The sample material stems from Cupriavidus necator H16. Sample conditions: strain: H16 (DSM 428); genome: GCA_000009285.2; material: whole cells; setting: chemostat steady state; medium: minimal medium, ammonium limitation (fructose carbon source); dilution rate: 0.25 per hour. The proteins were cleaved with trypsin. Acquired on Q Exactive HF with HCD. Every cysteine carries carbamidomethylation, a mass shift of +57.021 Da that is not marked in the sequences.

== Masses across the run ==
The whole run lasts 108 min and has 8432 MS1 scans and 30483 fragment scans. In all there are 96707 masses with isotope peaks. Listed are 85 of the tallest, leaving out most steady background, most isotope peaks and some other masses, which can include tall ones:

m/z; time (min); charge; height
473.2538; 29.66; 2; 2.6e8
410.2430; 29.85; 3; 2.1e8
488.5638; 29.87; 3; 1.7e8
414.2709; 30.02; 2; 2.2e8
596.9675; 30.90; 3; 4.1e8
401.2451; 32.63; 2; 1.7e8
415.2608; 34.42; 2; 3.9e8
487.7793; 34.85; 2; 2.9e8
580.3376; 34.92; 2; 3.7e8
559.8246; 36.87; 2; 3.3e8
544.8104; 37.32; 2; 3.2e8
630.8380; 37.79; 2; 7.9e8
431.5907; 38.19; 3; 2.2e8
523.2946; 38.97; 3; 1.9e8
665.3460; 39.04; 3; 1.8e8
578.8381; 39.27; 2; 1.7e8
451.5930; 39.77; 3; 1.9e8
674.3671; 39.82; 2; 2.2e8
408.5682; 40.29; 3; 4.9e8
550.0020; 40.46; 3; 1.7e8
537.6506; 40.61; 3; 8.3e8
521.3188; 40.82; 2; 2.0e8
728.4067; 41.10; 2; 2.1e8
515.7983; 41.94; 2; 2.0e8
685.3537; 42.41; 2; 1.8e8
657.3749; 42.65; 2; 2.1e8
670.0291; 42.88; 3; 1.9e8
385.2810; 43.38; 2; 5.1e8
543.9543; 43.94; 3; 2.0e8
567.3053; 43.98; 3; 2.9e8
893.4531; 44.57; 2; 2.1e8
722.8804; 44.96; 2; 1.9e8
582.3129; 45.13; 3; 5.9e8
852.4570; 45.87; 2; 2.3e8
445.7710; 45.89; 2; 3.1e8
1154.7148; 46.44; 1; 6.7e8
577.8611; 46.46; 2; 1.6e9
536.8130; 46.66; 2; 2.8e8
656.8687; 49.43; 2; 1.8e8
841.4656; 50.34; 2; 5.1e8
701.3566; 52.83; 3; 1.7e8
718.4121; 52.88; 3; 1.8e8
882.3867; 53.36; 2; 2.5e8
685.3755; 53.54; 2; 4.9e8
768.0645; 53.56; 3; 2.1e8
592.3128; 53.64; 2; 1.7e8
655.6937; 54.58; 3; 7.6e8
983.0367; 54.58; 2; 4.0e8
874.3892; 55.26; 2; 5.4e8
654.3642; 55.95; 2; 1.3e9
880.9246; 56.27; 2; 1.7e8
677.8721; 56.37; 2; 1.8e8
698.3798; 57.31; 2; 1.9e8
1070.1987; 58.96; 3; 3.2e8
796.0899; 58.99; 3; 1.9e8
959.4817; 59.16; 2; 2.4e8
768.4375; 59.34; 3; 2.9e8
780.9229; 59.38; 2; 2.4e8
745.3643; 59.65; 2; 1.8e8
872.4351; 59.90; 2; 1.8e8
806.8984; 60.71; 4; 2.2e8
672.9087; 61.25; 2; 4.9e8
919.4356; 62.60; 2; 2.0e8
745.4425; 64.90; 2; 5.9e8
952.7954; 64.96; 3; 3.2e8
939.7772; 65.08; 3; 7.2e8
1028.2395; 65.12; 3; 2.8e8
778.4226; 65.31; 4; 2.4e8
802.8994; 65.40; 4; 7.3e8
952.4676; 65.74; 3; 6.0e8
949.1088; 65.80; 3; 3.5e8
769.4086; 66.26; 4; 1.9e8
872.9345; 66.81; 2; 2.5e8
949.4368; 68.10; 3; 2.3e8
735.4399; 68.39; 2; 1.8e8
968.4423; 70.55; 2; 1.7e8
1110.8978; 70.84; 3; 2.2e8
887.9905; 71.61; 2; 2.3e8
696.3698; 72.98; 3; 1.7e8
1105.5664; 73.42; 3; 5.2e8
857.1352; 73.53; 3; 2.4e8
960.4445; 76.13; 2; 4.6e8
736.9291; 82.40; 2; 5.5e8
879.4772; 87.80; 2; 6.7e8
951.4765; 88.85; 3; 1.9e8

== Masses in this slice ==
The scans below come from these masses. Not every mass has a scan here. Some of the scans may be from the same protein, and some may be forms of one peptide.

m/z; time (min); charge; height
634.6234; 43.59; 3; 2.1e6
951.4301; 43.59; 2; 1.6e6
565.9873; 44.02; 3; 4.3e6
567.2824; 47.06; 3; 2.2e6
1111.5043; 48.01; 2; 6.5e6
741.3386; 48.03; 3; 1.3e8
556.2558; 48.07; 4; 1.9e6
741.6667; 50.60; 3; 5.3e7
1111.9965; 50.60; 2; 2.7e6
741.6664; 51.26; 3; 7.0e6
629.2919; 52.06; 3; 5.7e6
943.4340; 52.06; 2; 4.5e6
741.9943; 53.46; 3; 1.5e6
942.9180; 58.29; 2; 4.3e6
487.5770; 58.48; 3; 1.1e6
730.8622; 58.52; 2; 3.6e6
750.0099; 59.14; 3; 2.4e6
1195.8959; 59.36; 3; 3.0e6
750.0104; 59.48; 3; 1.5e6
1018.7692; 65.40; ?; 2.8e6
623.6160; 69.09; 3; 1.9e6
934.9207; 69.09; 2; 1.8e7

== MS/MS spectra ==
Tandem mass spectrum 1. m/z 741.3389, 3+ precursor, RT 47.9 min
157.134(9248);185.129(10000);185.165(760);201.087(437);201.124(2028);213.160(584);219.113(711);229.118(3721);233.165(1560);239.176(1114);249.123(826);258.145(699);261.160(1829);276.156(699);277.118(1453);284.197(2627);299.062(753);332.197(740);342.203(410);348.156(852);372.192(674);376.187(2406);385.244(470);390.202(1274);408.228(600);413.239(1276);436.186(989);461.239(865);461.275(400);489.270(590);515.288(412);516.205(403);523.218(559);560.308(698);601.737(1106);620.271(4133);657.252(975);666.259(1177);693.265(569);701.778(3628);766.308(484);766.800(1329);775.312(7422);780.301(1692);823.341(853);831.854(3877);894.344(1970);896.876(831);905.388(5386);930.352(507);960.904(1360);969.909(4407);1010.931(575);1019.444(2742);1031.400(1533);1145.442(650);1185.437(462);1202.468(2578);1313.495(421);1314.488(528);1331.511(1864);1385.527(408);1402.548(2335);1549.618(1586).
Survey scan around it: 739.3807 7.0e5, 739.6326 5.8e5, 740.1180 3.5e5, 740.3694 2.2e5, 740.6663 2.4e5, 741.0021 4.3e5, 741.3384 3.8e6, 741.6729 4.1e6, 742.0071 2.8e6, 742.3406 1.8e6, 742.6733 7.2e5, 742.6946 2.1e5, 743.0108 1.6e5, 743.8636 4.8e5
Sequences that fit:
  ALVEFLFAEGNHNCPSCEK, firm, 99%
Matched peaks: 157.13 a2 | 185.13 b2 | 185.17 internal LV-CO | 201.09 internal AE | 201.12 internal VE-CO | 213.16 internal LV | 219.11 internal FA | 229.12 internal VE | 233.17 internal FL-CO | 249.12 internal EF-CO | 258.15 y2-H2O | 261.16 internal FL | 276.16 y2 | 277.12 internal EF | 284.20 b3 | 332.20 internal LFA | 342.20 internal LVE | 348.16 internal FAE | 372.19 internal EFL-H2O | 376.19 internal VEF | 385.24 a4 | 390.20 internal EFL | 408.23 internal FLF | 413.24 b4 | 436.19 y3 | 461.24 internal LFAE | 489.27 internal LVEF | 516.21 y8^2 | 523.22 y4 | 560.31 b5 | 601.74 y10^2 | 620.27 y5 | 657.25 y11-H2O^2 | 666.26 y11^2 | 693.27 y12-NH3^2 | 701.78 y12^2 | 766.31 y13-H2O^2 | 766.80 y13-NH3^2 | 775.31 y13^2 | 780.30 y6 | 823.34 y14-NH3^2 | 831.85 y14^2 | 894.34 y7 | 896.88 y15-NH3^2 | 905.39 y15^2 | 960.90 y16-H2O^2 | 969.91 y16^2 | 1010.93 y17-NH3^2 | 1019.44 y17^2 | 1031.40 y8 | 1145.44 y9 | 1185.44 y10-NH3 | 1202.47 y10 | 1313.50 y11-H2O | 1314.49 y11-NH3 | 1331.51 y11 | 1385.53 y12-NH3 | 1402.55 y12 | 1549.62 y13

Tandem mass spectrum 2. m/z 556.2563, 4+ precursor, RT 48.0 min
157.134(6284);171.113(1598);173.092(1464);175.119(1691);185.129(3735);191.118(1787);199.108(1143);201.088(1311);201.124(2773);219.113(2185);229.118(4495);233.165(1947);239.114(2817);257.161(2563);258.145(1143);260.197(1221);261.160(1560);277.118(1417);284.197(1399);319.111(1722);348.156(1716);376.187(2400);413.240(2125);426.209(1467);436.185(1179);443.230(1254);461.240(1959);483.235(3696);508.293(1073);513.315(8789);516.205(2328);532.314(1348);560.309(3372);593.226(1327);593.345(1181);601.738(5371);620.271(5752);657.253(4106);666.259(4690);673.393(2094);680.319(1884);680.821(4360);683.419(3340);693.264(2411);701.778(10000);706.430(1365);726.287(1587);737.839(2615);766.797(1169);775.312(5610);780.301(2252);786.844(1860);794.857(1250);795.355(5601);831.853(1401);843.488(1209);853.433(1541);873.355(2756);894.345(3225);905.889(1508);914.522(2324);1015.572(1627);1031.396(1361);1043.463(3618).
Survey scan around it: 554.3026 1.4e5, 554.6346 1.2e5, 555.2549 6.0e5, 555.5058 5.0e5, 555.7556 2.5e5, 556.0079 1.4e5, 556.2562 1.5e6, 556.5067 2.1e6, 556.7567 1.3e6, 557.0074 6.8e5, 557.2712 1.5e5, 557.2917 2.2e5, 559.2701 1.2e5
Same neutral mass as scan 1, at another charge and at about the same time. The peaks in common include scan 1's y7, y8, y8^2, y10^2, y11^2, y12^2, y13^2 and y14^2.
Sequences that fit:
  ALVEFLFAEGNHNCPSCEK, firm, 99%
Matched peaks: 157.13 a2 | 173.09 internal AE-CO | 185.13 b2 | 191.12 internal FA-CO | 201.09 internal AE | 201.12 internal VE-CO | 219.11 internal FA | 229.12 internal VE | 233.17 internal FL-CO | 258.15 y2-H2O | 261.16 internal FL | 277.12 internal EF | 284.20 b3 | 348.16 internal FAE | 376.19 internal VEF | 413.24 b4 | 436.19 y3 | 461.24 internal LFAE | 516.21 y8^2 | 532.31 a5 | 560.31 b5 | 593.23 y10-NH3^2 | 601.74 y10^2 | 620.27 y5 | 657.25 y11-H2O^2 | 666.26 y11^2 | 673.39 b6 | 693.26 y12-NH3^2 | 701.78 y12^2 | 766.80 y13-NH3^2 | 775.31 y13^2 | 780.30 y6 | 831.85 y14^2 | 894.35 y7 | 1031.40 y8

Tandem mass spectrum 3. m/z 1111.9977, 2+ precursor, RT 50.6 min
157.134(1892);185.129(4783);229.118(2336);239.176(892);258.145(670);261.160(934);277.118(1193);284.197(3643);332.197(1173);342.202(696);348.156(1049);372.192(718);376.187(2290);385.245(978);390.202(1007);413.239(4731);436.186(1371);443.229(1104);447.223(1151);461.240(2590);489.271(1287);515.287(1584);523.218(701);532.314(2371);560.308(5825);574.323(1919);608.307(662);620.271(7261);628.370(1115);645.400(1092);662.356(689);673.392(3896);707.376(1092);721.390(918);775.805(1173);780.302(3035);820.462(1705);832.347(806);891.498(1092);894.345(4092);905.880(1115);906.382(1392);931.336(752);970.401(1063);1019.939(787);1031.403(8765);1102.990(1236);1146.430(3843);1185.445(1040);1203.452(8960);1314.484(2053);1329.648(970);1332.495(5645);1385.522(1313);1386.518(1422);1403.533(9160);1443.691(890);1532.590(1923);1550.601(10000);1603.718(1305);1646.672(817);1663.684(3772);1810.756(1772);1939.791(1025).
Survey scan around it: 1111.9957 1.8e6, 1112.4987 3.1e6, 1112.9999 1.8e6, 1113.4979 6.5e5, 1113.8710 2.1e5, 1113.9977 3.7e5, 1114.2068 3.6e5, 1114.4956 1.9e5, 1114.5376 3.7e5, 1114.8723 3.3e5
Against scan 2, this peptide measures about 0.98 Da heavier. Shared peaks include that scan's b4, b5, b6, y3, y5, y6, y7 and y8. Shifted by that mass, divided by the ion's charge: that scan's y13^2 to 775.81, y14^2 to 832.35.
Sequences that fit:
  ALVEFLFAEGN(+0.98)HNCPSCEK, firm, 98%
Matched peaks: 157.13 a2 | 185.13 b2 | 229.12 internal VE | 258.15 y2-H2O | 261.16 internal FL | 277.12 internal EF | 284.20 b3 | 332.20 internal LFA | 342.20 internal LVE | 348.16 internal FAE | 372.19 internal EFL-H2O | 376.19 internal VEF | 385.25 a4 | 390.20 internal EFL | 413.24 b4 | 436.19 y3 | 461.24 internal LFAE | 489.27 internal LVEF | 523.22 y4 | 532.31 a5 | 560.31 b5 | 620.27 y5 | 645.40 a6 | 673.39 b6 | 775.81 y13^2 | 780.30 y6 | 820.46 b7 | 832.35 y14^2 | 891.50 b8 | 894.35 y7 | 905.88 y15^2 | 906.38 y15^2 iso1 | 970.40 y16^2 | 1019.94 y17^2 | 1031.40 y8 | 1102.99 precursor-H2O^2 | 1146.43 y9 | 1185.45 y10-H2O | 1203.45 y10 | 1314.48 y11-H2O | 1329.65 b12 | 1332.50 y11 | 1385.52 y12-H2O | 1386.52 y12-H2O iso1 | 1403.53 y12 | 1443.69 b13 | 1532.59 y13-H2O | 1550.60 y13 | 1603.72 b14 | 1646.67 y14-NH3 | 1663.68 y14 | 1810.76 y15 | 1939.79 y16

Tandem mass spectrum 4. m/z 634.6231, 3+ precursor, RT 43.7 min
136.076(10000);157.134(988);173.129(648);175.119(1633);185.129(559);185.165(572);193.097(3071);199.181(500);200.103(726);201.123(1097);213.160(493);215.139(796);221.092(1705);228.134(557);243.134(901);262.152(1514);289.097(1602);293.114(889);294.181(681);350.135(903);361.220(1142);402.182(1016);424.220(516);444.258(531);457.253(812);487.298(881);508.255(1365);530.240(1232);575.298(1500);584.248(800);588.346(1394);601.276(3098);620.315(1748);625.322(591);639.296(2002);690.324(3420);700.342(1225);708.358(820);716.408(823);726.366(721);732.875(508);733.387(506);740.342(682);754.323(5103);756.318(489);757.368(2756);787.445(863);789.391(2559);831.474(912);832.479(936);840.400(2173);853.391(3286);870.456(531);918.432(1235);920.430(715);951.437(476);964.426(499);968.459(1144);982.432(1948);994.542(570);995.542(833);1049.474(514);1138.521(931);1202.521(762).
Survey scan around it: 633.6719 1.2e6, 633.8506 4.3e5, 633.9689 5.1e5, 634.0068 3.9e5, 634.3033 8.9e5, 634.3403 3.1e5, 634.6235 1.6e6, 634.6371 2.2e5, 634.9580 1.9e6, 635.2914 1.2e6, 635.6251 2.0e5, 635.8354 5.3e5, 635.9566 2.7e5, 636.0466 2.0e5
Sequences that fit:
  CQLQAVGYEVDMM(+15.99)VSR, good, 95%
Matched peaks: 136.08 Y immonium | 175.12 y1 | 193.10 internal GY-CO | 200.10 internal QA | 221.09 internal GY | 228.13 internal AVG | 262.15 y2 | 289.10 b2 | 293.11 internal YE | 350.14 internal GYE | 361.22 y3 | 402.18 b3 | 444.26 y4-CH4SO | 508.26 y4 | 530.24 b4 | 575.30 y5-CH4SO | 584.25 b5-NH3 | 601.28 b5 | 639.30 y5 | 690.32 y6-CH4SO | 700.34 b6 | 740.34 b7-NH3 | 754.32 y6 | 757.37 b7 | 789.39 y7-CH4SO | 853.39 y7 | 918.43 y8-CH4SO | 920.43 b8 | 951.44 precursor^2 | 964.43 y8-H2O | 982.43 y8 | 1049.47 b9 | 1138.52 y10-CH4SO | 1202.52 y10
Apparently also in the isolation window: AIEQAQIDLEAQTAQLR (3+), giving 185.13 b2 | 487.30 y4 | 588.35 y5 | 716.41 y6 | 787.45 y7

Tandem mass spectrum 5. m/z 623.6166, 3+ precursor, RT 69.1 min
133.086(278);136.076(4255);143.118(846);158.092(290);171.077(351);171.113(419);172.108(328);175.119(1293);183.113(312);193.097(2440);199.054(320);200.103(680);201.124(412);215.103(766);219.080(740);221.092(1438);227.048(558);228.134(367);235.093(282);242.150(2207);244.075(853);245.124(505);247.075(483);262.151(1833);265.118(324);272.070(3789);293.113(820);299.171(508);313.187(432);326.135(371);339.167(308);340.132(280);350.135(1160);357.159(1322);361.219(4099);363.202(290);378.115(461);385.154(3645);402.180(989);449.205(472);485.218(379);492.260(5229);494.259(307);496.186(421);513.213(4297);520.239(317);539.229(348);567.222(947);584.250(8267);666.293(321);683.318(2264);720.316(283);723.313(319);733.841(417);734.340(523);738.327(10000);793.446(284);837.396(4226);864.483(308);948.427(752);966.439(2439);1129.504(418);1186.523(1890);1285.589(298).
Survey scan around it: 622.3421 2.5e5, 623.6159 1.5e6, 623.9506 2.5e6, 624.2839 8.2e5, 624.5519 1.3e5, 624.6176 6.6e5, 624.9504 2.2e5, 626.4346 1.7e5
Compared with scan 4, this peptide measures about 33.02 Da lighter. Shared peaks include that scan's y1, y2 and y3.
Sequences that fit:
  CQ(-17.03)LQAVGYEVDMMVSR, tentative, 60%
  CQLQ(-17.03)AVGYEVDMMVSR, speculative, 15%
  another sequence or form, speculative, 25%
Matched peaks (top candidate): 136.08 Y immonium | 143.12 internal AV-CO | 158.09 y1-NH3 | 171.11 internal AV | 172.11 y3-H2O^2 | 175.12 y1 | 193.10 internal GY-CO | 200.10 internal QA | 215.10 internal VD | 219.08 internal DM-CO | 221.09 internal GY | 228.13 internal AVG | 242.15 internal LQ | 244.08 a2 | 245.12 y2-NH3 | 247.08 internal DM | 262.15 y2 | 265.12 internal YE-CO | 272.07 b2 | 293.11 internal YE | 299.17 internal QAV | 313.19 internal LQA | 350.14 internal GYE | 357.16 a3 | 361.22 y3 | 378.12 internal DMM | 385.15 b3 | 449.21 internal VGYE | 485.22 a4 | 492.26 y4 | 496.19 b4-NH3 | 513.21 b4 | 567.22 b5-NH3 | 584.25 b5 | 666.29 b6-NH3 | 683.32 b6 | 720.32 y6-H2O | 723.31 b7-NH3 | 733.84 y13-H2O^2 | 734.34 y13-NH3^2 | 738.33 y6 | 837.40 y7 | 948.43 y8-H2O | 966.44 y8 | 1129.50 y9 | 1186.52 y10 | 1285.59 y11

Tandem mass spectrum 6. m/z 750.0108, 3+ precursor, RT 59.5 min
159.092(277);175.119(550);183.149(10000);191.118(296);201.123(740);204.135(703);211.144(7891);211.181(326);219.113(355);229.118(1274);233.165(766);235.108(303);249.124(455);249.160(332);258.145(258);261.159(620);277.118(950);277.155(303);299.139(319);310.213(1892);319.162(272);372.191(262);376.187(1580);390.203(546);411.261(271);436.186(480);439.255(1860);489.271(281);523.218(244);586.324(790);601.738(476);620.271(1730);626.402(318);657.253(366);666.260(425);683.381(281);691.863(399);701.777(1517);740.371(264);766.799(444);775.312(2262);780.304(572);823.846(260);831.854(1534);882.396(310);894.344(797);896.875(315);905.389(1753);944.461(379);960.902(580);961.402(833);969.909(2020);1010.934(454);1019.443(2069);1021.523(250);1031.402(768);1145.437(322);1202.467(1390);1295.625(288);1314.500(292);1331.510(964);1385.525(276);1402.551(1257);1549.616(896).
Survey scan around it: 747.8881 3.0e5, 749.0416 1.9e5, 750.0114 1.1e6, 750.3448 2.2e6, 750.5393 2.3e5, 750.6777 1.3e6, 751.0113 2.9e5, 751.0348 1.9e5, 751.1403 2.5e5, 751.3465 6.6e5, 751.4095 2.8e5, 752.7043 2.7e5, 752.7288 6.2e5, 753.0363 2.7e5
Against scan 2, this peptide measures about 26.01 Da heavier. Shared peaks include that scan's y6, y7, y8, y10^2, y11^2, y12^2, y13^2 and y14^2. Moved by the same mass: that scan's b2 to 211.14, b3 to 310.21, b4 to 439.26, b5 to 586.32.
Sequences that fit:
  (+26.02)-ALVEFLFAEGNHNCPSCEK, good, 85%
  another sequence or form, speculative, 15%
Matched peaks: 183.15 a2 | 191.12 internal FA-CO | 201.12 internal VE-CO | 211.14 b2 | 219.11 internal FA | 229.12 internal VE | 233.17 internal FL-CO | 249.12 internal EF-CO | 258.15 y2-H2O | 261.16 internal FL | 277.12 internal EF | 310.21 b3 | 372.19 internal EFL-H2O | 376.19 internal VEF | 390.20 internal EFL | 411.26 a4 | 436.19 y3 | 439.26 b4 | 489.27 internal LVEF | 523.22 y4 | 586.32 b5 | 601.74 y10^2 | 620.27 y5 | 657.25 y11-H2O^2 | 666.26 y11^2 | 701.78 y12^2 | 766.80 y13-NH3^2 | 775.31 y13^2 | 780.30 y6 | 831.85 y14^2 | 894.34 y7 | 896.88 y15-NH3^2 | 905.39 y15^2 | 960.90 y16-H2O^2 | 961.40 y16-NH3^2 | 969.91 y16^2 | 1010.93 y17-NH3^2 | 1019.44 y17^2 | 1031.40 y8 | 1145.44 y9 | 1202.47 y10 | 1331.51 y11 | 1385.53 y12-NH3 | 1402.55 y12 | 1549.62 y13

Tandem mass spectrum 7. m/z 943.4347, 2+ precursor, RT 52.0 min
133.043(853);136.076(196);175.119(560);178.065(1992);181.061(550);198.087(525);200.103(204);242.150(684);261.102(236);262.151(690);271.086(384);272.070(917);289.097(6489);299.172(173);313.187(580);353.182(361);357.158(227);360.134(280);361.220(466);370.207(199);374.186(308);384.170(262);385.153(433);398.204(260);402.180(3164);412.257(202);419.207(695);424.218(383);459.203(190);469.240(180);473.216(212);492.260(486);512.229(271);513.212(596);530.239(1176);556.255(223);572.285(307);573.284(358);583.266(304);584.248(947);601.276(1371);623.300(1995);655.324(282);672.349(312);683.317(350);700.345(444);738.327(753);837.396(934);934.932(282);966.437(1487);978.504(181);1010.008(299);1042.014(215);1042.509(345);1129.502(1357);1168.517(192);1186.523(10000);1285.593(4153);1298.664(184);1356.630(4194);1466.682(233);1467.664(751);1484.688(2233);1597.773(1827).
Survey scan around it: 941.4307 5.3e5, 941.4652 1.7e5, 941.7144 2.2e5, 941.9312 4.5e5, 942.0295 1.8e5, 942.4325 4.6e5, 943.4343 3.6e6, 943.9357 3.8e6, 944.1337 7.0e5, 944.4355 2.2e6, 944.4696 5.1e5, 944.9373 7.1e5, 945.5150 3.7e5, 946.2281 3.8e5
Compared with scan 4, this peptide measures about 15.99 Da lighter. Shared peaks include that scan's b2, b3, b4, b5, b6, y1, y2 and y3. Shifted by that mass: scan 4's y4 to 492.26, y5 to 623.30, y6 to 738.33, y7 to 837.40, y8 to 966.44.
Sequences that fit:
  CQLQAVGYEVDMMVSR, firm, 99%
Matched peaks: 133.04 a1 | 136.08 Y immonium | 175.12 y1 | 200.10 internal QA | 242.15 internal QL | 261.10 a2 | 262.15 y2 | 271.09 b2-H2O | 272.07 b2-NH3 | 289.10 b2 | 299.17 internal QAV | 313.19 internal LQA | 361.22 y3 | 370.21 internal QLQ | 374.19 a3 | 384.17 b3-H2O | 385.15 b3-NH3 | 402.18 b3 | 412.26 internal LQAV | 492.26 y4 | 512.23 b4-H2O | 513.21 b4-NH3 | 530.24 b4 | 556.26 y9-H2O^2 | 573.28 a5 | 583.27 b5-H2O | 584.25 b5-NH3 | 601.28 b5 | 623.30 y5 | 672.35 a6 | 683.32 b6-NH3 | 700.35 b6 | 738.33 y6 | 837.40 y7 | 966.44 y8 | 1129.50 y9 | 1168.52 y10-H2O | 1186.52 y10 | 1285.59 y11 | 1356.63 y12 | 1466.68 y13-H2O | 1467.66 y13-NH3 | 1484.69 y13 | 1597.77 y14

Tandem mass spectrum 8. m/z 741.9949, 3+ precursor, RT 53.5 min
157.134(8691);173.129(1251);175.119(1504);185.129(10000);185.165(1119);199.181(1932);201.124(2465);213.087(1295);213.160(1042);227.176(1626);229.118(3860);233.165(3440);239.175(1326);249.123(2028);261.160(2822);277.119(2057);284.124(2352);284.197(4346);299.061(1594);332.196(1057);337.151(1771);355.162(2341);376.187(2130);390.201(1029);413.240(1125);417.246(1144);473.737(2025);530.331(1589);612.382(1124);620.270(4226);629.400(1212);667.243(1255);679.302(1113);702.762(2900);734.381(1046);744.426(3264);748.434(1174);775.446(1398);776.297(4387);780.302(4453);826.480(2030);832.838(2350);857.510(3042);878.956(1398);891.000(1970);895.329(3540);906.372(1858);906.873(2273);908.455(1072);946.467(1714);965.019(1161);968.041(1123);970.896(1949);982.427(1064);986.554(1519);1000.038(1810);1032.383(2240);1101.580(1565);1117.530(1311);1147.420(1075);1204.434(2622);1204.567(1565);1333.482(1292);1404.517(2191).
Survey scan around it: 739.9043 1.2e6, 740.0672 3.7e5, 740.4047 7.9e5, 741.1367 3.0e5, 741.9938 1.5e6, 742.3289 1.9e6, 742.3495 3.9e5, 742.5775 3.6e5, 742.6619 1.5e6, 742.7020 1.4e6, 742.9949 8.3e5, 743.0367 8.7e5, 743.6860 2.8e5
Against scan 3, this peptide measures about 0.98 Da heavier. Recurring here: scan 3's b2, b3, b4, y5 and y6. Shifted by that mass: scan 3's y7 to 895.33, y8 to 1032.38, y9 to 1147.42, y10 to 1204.43, y11 to 1333.48.
Sequences that fit:
  ALVEFLFAEGN(+0.98)HN(+0.98)CPSCEK, firm, 98%
Matched peaks: 157.13 a2 | 185.13 b2 | 185.17 internal LV-CO | 201.12 internal VE-CO | 213.16 internal LV | 229.12 internal VE | 233.17 internal FL-CO | 249.12 internal EF-CO | 261.16 internal FL | 277.12 internal EF | 284.20 b3 | 332.20 internal LFA | 376.19 internal VEF | 390.20 internal EFL | 413.24 b4 | 620.27 y5 | 667.24 y11^2 | 702.76 y12^2 | 776.30 y13^2 | 780.30 y6 | 832.84 y14^2 | 895.33 y7 | 906.37 y15^2 | 906.87 y15^2 iso1 | 970.90 y16^2 | 1032.38 y8 | 1147.42 y9 | 1204.43 y10 | 1333.48 y11 | 1404.52 y12

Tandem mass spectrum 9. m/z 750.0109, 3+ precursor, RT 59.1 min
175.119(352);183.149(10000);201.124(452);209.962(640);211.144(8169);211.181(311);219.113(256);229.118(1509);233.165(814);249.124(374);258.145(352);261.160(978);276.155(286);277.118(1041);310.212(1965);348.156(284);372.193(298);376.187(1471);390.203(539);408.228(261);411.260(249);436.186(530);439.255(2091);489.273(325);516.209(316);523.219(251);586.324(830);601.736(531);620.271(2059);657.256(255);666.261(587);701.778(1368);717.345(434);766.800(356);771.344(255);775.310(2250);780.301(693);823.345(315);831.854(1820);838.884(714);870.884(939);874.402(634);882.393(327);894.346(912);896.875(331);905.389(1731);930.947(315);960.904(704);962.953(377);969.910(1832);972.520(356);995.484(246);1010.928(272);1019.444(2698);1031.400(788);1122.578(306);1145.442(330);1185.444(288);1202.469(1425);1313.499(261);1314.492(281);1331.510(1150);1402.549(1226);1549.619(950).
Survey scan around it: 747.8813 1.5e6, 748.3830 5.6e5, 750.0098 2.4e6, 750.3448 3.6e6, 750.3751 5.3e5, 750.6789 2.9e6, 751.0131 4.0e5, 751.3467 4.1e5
The same precursor as scan 6 and at about the same time. Recurring here: that scan's y12, y12^2, y13, y13^2, y14^2, y15^2, y16^2 and y17^2.
Sequences that fit:
  (+26.02)-ALVEFLFAEGNHNCPSCEK, good, 85%
  another sequence or form, speculative, 15%
Matched peaks: 183.15 a2 | 201.12 internal VE-CO | 211.14 b2 | 219.11 internal FA | 229.12 internal VE | 233.17 internal FL-CO | 249.12 internal EF-CO | 258.15 y2-H2O | 261.16 internal FL | 276.16 y2 | 277.12 internal EF | 310.21 b3 | 348.16 internal FAE | 372.19 internal EFL-H2O | 376.19 internal VEF | 390.20 internal EFL | 408.23 internal FLF | 411.26 a4 | 436.19 y3 | 439.26 b4 | 489.27 internal LVEF | 516.21 y8^2 | 523.22 y4 | 586.32 b5 | 601.74 y10^2 | 620.27 y5 | 657.26 y11-H2O^2 | 666.26 y11^2 | 701.78 y12^2 | 766.80 y13-NH3^2 | 775.31 y13^2 | 780.30 y6 | 823.35 y14-NH3^2 | 831.85 y14^2 | 894.35 y7 | 896.88 y15-NH3^2 | 905.39 y15^2 | 960.90 y16-H2O^2 | 969.91 y16^2 | 1010.93 y17-NH3^2 | 1019.44 y17^2 | 1031.40 y8 | 1145.44 y9 | 1185.44 y10-NH3 | 1202.47 y10 | 1313.50 y11-H2O | 1314.49 y11-NH3 | 1331.51 y11 | 1402.55 y12 | 1549.62 y13

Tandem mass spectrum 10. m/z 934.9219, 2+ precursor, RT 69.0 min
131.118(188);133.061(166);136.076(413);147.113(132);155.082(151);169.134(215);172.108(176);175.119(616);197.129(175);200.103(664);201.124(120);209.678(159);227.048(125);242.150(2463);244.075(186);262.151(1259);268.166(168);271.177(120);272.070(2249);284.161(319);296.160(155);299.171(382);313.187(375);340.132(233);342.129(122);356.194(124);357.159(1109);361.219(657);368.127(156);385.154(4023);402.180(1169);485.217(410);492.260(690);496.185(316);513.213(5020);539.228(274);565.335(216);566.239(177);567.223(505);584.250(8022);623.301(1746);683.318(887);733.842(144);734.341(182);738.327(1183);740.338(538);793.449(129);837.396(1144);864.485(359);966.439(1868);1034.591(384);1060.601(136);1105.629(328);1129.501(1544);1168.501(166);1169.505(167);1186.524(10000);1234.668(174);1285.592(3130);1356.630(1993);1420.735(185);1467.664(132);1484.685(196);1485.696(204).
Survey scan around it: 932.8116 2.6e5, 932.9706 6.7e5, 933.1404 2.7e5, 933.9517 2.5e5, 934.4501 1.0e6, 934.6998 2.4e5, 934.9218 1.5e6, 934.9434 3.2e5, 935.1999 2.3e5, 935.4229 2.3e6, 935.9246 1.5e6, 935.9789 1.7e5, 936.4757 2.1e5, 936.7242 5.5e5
Compared with scan 7, this peptide measures about 17.03 Da lighter. Shared peaks include that scan's y6, y7, y8, y9, y10, y11, y12 and y13. Moved by the same mass: that scan's b2 to 272.07, b3 to 385.15, b4 to 513.21, b5 to 584.25, b6 to 683.32.
Sequences that fit:
  CQ(-17.03)LQAVGYEVDMMVSR, fair, 75%
  another sequence or form, speculative, 25%
Matched peaks: 136.08 Y immonium | 172.11 internal QA-CO | 175.12 y1 | 200.10 internal QA | 242.15 internal LQ | 244.08 a2 | 262.15 y2 | 272.07 b2 | 299.17 internal QAV | 313.19 internal LQA | 356.19 internal QAVG | 357.16 a3 | 361.22 y3 | 368.13 b3-NH3 | 385.15 b3 | 485.22 a4 | 492.26 y4 | 496.19 b4-NH3 | 513.21 b4 | 566.24 b5-H2O | 567.22 b5-NH3 | 584.25 b5 | 623.30 y5 | 683.32 b6 | 733.84 y13-H2O^2 | 734.34 y13-NH3^2 | 738.33 y6 | 740.34 b7 | 837.40 y7 | 966.44 y8 | 1129.50 y9 | 1169.51 y10-NH3 | 1186.52 y10 | 1285.59 y11 | 1356.63 y12 | 1467.66 y13-NH3 | 1484.69 y13 | 1485.70 y13 iso1

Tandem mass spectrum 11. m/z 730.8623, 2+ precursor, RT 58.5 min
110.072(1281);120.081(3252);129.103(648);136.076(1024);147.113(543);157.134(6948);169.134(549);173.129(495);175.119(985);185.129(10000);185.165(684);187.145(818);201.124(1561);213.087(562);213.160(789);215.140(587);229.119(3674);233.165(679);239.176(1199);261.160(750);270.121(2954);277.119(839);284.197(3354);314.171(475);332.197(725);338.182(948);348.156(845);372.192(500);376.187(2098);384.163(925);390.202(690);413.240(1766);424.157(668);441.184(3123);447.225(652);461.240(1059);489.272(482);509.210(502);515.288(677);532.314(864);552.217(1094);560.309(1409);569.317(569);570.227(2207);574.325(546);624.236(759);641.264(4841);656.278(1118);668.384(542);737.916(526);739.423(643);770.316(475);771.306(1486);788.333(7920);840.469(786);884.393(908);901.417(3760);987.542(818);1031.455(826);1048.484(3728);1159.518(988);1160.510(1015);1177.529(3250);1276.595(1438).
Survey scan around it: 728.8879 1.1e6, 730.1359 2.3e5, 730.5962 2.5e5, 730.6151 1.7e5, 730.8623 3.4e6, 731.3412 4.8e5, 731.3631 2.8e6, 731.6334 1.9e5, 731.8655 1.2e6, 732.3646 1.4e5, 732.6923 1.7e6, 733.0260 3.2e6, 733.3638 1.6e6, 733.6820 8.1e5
Against scan 1, this peptide measures about 761.28 Da lighter. Shared peaks include that scan's b2, b3, b4 and b5. Shifted by that mass: that scan's y8 to 270.12 (y2 here), y9 to 384.16 (y3 here), y10 to 441.18 (y4 here), y11 to 570.23 (y5 here), y12 to 641.26 (y6 here).
Sequences that fit:
  ALVEFLFAEGNHN, firm, 99%
Matched peaks: 110.07 H immonium | 120.08 F immonium | 157.13 a2 | 185.13 b2 | 185.17 internal LV-CO | 201.12 internal VE-CO | 213.16 internal LV | 229.12 internal VE | 233.17 internal FL-CO | 261.16 internal FL | 270.12 y2 | 277.12 internal EF | 284.20 b3 | 332.20 internal LFA | 348.16 internal FAE | 372.19 internal EFL-H2O | 376.19 internal VEF | 384.16 y3 | 390.20 internal EFL | 413.24 b4 | 424.16 y4-NH3 | 441.18 y4 | 461.24 internal LFAE | 489.27 internal LVEF | 532.31 a5 | 552.22 y5-H2O | 560.31 b5 | 570.23 y5 | 624.24 y6-NH3 | 641.26 y6 | 770.32 y7-H2O | 771.31 y7-NH3 | 788.33 y7 | 884.39 y8-NH3 | 901.42 y8 | 1031.46 y9-NH3 | 1048.48 y9 | 1159.52 y10-H2O | 1160.51 y10-NH3 | 1177.53 y10 | 1276.60 y11

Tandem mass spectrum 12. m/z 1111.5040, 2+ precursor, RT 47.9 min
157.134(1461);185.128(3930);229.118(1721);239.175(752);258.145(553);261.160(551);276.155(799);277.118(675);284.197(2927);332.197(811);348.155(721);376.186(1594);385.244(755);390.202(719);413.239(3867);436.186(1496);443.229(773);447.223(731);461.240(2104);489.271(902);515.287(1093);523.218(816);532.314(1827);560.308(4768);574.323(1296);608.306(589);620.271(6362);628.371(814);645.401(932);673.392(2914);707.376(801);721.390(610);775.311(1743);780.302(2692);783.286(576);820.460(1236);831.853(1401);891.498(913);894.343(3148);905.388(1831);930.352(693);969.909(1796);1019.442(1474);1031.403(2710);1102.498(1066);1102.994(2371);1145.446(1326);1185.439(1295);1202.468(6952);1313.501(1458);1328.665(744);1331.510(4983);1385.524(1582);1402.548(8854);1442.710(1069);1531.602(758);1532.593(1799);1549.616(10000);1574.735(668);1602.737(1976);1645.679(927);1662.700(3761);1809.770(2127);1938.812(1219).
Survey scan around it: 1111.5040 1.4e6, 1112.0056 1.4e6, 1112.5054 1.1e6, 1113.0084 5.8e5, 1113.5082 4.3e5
The same neutral mass as scan 1, in a different charge state and at about the same time. Recurring here: scan 1's y11, y12, y13, y13^2, y14^2, y15^2, y16^2 and y17^2.
Sequences that fit:
  ALVEFLFAEGNHNCPSCEK, firm, 99%
Matched peaks: 157.13 a2 | 185.13 b2 | 229.12 internal VE | 258.15 y2-H2O | 261.16 internal FL | 276.16 y2 | 277.12 internal EF | 284.20 b3 | 332.20 internal LFA | 348.16 internal FAE | 376.19 internal VEF | 385.24 a4 | 390.20 internal EFL | 413.24 b4 | 436.19 y3 | 461.24 internal LFAE | 489.27 internal LVEF | 523.22 y4 | 532.31 a5 | 560.31 b5 | 620.27 y5 | 645.40 a6 | 673.39 b6 | 775.31 y13^2 | 780.30 y6 | 820.46 b7 | 831.85 y14^2 | 891.50 b8 | 894.34 y7 | 905.39 y15^2 | 969.91 y16^2 | 1019.44 y17^2 | 1031.40 y8 | 1102.50 precursor-H2O^2 | 1102.99 precursor-NH3^2 | 1145.45 y9 | 1185.44 y10-NH3 | 1202.47 y10 | 1313.50 y11-H2O | 1328.67 b12 | 1331.51 y11 | 1385.52 y12-NH3 | 1402.55 y12 | 1442.71 b13 | 1531.60 y13-H2O | 1532.59 y13-NH3 | 1549.62 y13 | 1574.74 a14 | 1602.74 b14 | 1645.68 y14-NH3 | 1662.70 y14 | 1809.77 y15 | 1938.81 y16

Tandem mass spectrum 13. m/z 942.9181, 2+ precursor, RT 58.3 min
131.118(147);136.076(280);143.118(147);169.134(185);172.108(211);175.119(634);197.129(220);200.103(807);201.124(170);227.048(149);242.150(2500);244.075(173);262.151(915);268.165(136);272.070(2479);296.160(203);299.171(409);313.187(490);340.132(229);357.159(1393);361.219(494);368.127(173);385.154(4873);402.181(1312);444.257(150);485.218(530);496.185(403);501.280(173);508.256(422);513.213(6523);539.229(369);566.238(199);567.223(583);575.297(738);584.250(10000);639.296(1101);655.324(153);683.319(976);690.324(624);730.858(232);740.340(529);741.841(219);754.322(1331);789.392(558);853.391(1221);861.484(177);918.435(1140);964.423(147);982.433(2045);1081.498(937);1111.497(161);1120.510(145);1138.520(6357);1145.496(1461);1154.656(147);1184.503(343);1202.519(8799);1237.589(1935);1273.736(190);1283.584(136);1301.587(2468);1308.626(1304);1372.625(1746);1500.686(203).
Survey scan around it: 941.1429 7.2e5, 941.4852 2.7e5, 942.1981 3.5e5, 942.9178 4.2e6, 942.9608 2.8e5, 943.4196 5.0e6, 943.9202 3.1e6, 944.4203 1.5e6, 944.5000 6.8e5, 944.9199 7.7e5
Compared with scan 4, the neutral mass is about 17.03 Da lighter. Shared peaks include scan 4's y2, y3, y4, y5, y6, y7, y8 and y10. Shifted by that mass: scan 4's b2 to 272.07, b3 to 385.15, b4 to 513.21, b5 to 584.25, b6 to 683.32.
Sequences that fit:
  CQ(-17.03)LQAVGYEVDMM(+15.99)VSR, fair, 75%
  another sequence or form, speculative, 25%
Matched peaks: 136.08 Y immonium | 172.11 internal QA-CO | 175.12 y1 | 200.10 internal QA | 242.15 internal LQ | 244.08 a2 | 262.15 y2 | 272.07 b2 | 299.17 internal QAV | 313.19 internal LQA | 357.16 a3 | 361.22 y3 | 368.13 b3-NH3 | 385.15 b3 | 444.26 y4-CH4SO | 485.22 a4 | 496.19 b4-NH3 | 508.26 y4 | 513.21 b4 | 566.24 b5-H2O | 567.22 b5-NH3 | 575.30 y5-CH4SO | 584.25 b5 | 639.30 y5 | 655.32 a6 | 683.32 b6 | 690.32 y6-CH4SO | 740.34 b7 | 741.84 y13-H2O^2 | 754.32 y6 | 789.39 y7-CH4SO | 853.39 y7 | 918.44 y8-CH4SO | 964.42 y8-H2O | 982.43 y8 | 1081.50 y9-CH4SO | 1138.52 y10-CH4SO | 1145.50 y9 | 1184.50 y10-H2O | 1202.52 y10 | 1237.59 y11-CH4SO | 1283.58 y11-H2O | 1301.59 y11 | 1308.63 y12-CH4SO | 1372.63 y12 | 1500.69 y13

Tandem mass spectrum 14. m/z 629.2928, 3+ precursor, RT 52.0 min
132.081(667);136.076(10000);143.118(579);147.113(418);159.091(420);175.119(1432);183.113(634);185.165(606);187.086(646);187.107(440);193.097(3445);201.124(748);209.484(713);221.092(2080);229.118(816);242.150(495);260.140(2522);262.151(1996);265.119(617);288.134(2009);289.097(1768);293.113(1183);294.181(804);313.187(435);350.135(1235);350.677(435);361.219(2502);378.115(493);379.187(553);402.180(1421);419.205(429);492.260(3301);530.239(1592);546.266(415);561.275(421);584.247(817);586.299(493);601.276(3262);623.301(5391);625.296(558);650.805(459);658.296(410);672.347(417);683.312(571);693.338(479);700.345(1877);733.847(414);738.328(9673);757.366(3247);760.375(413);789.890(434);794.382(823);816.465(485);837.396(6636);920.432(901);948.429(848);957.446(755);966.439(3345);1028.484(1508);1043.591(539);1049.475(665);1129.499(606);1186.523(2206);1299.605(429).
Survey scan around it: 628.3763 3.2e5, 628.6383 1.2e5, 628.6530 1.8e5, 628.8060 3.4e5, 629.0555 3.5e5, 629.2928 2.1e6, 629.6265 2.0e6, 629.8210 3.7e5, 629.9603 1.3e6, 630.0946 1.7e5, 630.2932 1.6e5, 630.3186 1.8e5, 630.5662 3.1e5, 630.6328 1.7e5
The same neutral mass as scan 7, in a different charge state and at about the same time. The peaks in common include that scan's y3, y4, y5, y6, y7, y8, y9 and y10.
Sequences that fit:
  CQLQAVGYEVDMMVSR, firm, 99%
Matched peaks: 136.08 Y immonium | 175.12 y1 | 187.11 internal VS | 193.10 internal GY-CO | 201.12 internal EV-CO | 221.09 internal GY | 229.12 internal EV | 242.15 internal QL | 262.15 y2 | 265.12 internal YE-CO | 289.10 b2 | 293.11 internal YE | 313.19 internal LQA | 350.14 internal GYE | 361.22 y3 | 378.12 internal DMM | 402.18 b3 | 419.21 y7^2 | 492.26 y4 | 530.24 b4 | 584.25 b5-NH3 | 601.28 b5 | 623.30 y5 | 672.35 a6 | 683.31 b6-NH3 | 700.35 b6 | 733.85 y13-H2O^2 | 738.33 y6 | 757.37 b7 | 837.40 y7 | 920.43 b8 | 948.43 y8-H2O | 966.44 y8 | 1049.48 b9 | 1129.50 y9 | 1186.52 y10

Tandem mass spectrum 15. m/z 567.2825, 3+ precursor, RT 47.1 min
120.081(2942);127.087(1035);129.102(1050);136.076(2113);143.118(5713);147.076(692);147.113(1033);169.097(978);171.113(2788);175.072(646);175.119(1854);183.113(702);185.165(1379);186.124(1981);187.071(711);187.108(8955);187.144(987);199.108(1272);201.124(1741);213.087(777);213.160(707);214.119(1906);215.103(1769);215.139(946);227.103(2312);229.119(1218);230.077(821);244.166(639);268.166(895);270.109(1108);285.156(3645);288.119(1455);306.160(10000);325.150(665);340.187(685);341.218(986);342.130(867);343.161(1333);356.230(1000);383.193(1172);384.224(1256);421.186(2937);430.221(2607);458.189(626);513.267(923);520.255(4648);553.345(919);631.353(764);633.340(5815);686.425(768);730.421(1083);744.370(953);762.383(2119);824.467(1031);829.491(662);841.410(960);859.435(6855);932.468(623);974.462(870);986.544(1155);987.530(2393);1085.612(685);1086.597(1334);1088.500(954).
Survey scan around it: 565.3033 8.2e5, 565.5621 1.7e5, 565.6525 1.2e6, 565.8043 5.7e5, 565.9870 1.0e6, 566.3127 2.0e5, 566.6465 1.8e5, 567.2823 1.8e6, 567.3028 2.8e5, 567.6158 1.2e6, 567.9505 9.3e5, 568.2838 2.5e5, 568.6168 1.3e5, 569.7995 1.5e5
Sequences that fit:
  GLNVEVNDPELVDMR, firm, 99%
Matched peaks: 143.12 a2 | 171.11 b2 | 175.12 y1 | 185.17 internal LV-CO | 186.12 internal NV-CO | 187.11 internal VD-CO | 199.11 internal PE-CO | 201.12 internal VE-CO | 213.09 internal DP | 213.16 internal LV | 214.12 internal NV | 215.10 internal VD | 227.10 internal PE | 229.12 internal VE | 230.08 internal ND | 285.16 b3 | 306.16 y2 | 325.15 internal NVE-H2O | 340.19 internal PEL | 342.13 internal DPE | 343.16 internal NVE | 356.23 a4 | 384.22 b4 | 421.19 y3 | 430.22 y7^2 | 458.19 internal EVND | 513.27 b5 | 520.26 y4 | 633.34 y5 | 744.37 y6-H2O | 762.38 y6 | 841.41 b8 | 859.44 y7 | 974.46 y8 | 1088.50 y9

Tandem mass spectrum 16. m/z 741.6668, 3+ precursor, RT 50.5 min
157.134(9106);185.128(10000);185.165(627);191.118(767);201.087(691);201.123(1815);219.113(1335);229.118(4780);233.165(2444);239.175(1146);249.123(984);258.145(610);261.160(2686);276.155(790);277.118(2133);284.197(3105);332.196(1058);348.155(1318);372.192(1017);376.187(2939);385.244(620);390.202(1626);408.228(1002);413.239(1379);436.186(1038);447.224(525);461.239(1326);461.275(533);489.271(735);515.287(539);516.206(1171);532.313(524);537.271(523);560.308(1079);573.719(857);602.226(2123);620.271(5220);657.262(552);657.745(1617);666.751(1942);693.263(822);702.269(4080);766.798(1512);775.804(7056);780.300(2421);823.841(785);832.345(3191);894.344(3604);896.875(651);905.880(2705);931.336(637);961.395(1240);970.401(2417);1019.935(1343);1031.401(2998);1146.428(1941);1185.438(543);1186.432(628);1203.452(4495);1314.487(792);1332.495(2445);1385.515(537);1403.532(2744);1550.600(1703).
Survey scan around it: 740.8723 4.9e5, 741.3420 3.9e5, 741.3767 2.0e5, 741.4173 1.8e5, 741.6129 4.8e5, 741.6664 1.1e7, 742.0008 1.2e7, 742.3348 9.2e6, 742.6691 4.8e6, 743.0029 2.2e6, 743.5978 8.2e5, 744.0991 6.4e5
The same neutral mass as scan 3, in a different charge state and at about the same time. Shared peaks include that scan's y11, y12, y13, y13^2, y14^2, y15^2, y16^2 and y17^2.
Sequences that fit:
  ALVEFLFAEGN(+0.98)HNCPSCEK, firm, 99%
Matched peaks: 157.13 a2 | 185.13 b2 | 191.12 internal FA-CO | 201.09 internal AE | 201.12 internal VE-CO | 219.11 internal FA | 229.12 internal VE | 233.17 internal FL-CO | 249.12 internal EF-CO | 258.15 y2-H2O | 261.16 internal FL | 276.16 y2 | 277.12 internal EF | 284.20 b3 | 332.20 internal LFA | 348.16 internal FAE | 372.19 internal EFL-H2O | 376.19 internal VEF | 385.24 a4 | 390.20 internal EFL | 408.23 internal FLF | 413.24 b4 | 436.19 y3 | 461.24 internal LFAE | 489.27 internal LVEF | 516.21 y8^2 | 532.31 a5 | 537.27 internal EFLF | 560.31 b5 | 573.72 y9^2 | 602.23 y10^2 | 620.27 y5 | 657.75 y11-H2O^2 | 666.75 y11^2 | 693.26 y12-H2O^2 | 702.27 y12^2 | 766.80 y13-H2O^2 | 775.80 y13^2 | 780.30 y6 | 832.35 y14^2 | 894.34 y7 | 896.88 y15-H2O^2 | 905.88 y15^2 | 961.40 y16-H2O^2 | 970.40 y16^2 | 1019.94 y17^2 | 1031.40 y8 | 1146.43 y9 | 1185.44 y10-H2O | 1186.43 y10-NH3 | 1203.45 y10 | 1314.49 y11-H2O | 1332.50 y11 | 1385.52 y12-H2O | 1403.53 y12 | 1550.60 y13

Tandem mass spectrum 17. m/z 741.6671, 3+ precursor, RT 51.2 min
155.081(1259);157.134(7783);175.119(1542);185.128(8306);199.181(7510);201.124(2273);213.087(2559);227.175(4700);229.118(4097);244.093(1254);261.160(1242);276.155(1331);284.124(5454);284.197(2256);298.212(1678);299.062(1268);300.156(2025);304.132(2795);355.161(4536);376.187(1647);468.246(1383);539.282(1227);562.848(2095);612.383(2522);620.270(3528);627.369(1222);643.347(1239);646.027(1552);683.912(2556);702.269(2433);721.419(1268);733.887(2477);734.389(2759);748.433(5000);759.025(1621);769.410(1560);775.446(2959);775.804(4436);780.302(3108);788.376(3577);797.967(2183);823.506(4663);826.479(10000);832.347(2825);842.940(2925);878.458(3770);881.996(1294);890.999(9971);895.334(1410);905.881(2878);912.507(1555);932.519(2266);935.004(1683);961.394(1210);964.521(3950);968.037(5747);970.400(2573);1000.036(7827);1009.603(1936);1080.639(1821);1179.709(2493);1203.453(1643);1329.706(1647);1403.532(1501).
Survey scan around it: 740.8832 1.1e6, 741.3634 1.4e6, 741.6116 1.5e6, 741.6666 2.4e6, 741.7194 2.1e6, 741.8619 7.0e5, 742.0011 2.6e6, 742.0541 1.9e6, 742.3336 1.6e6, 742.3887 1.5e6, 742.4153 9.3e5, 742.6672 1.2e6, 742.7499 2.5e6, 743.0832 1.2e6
Same precursor as scan 16. A modification may sit on another residue here, which would move the fragments between the two sites. Shared peaks include scan 16's y6, y10, y12, y12^2, y13^2, y14^2, y15^2 and y16^2.
Sequences that fit:
  ALVEFLFAEGNHN(+0.98)CPSCEK, good, 95%
  ALVEFLFAEGN(+0.98)HNCPSCEK, speculative, 5%
Matched peaks (top candidate): 157.13 a2 | 185.13 b2 | 276.16 y2 | 284.20 b3 | 376.19 internal VEF | 620.27 y5 | 702.27 y12^2 | 775.80 y13^2 | 780.30 y6 | 832.35 y14^2 | 895.33 y7 | 905.88 y15^2 | 961.39 y16-H2O^2 | 970.40 y16^2 | 1203.45 y10 | 1403.53 y12

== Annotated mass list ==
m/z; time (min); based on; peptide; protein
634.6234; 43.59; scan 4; CQLQAVGYEVDMM(+15.99)VSR; hoxU
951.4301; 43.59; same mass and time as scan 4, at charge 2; CQLQAVGYEVDMM(+15.99)VSR; hoxU
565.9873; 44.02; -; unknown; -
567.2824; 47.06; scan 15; GLNVEVNDPELVDMR; hoxU
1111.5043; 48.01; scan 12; ALVEFLFAEGNHNCPSCEK; hoxU
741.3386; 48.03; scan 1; ALVEFLFAEGNHNCPSCEK; hoxU
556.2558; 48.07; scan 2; ALVEFLFAEGNHNCPSCEK; hoxU
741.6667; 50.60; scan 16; ALVEFLFAEGN(+0.98)HNCPSCEK; hoxU
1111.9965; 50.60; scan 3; ALVEFLFAEGN(+0.98)HNCPSCEK; hoxU
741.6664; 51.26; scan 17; ALVEFLFAEGNHN(+0.98)CPSCEK (site uncertain); hoxU
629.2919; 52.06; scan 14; CQLQAVGYEVDMMVSR; hoxU
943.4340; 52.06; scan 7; CQLQAVGYEVDMMVSR; hoxU
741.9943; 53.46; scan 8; ALVEFLFAEGN(+0.98)HN(+0.98)CPSCEK; hoxU
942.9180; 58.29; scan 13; CQ(-17.03)LQAVGYEVDMM(+15.99)VSR (uncertain); hoxU, if the peptide is right
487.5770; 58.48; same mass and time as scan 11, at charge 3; ALVEFLFAEGNHN; hoxU
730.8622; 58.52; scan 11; ALVEFLFAEGNHN; hoxU
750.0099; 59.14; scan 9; (+26.02)-ALVEFLFAEGNHNCPSCEK; hoxU
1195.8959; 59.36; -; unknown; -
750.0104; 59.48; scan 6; (+26.02)-ALVEFLFAEGNHNCPSCEK; hoxU
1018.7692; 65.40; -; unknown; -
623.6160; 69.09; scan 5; CQ(-17.03)LQAVGYEVDMMVSR (uncertain); hoxU, if the peptide is right
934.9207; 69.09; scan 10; CQ(-17.03)LQAVGYEVDMMVSR (uncertain); hoxU, if the peptide is right

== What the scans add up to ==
- Scans 1, 2, 3, 4, 6, 7, 8, 9, 11, 12, 14, 15, 16 and 17: 4 peptides of NAD-reducing hydrogenase HoxS subunit gamma (hoxU, P22318). These scans cover residues 68-82, 84-102 and 106-121 of its 234 residues. Scans 5, 10 and 13 may belong here too.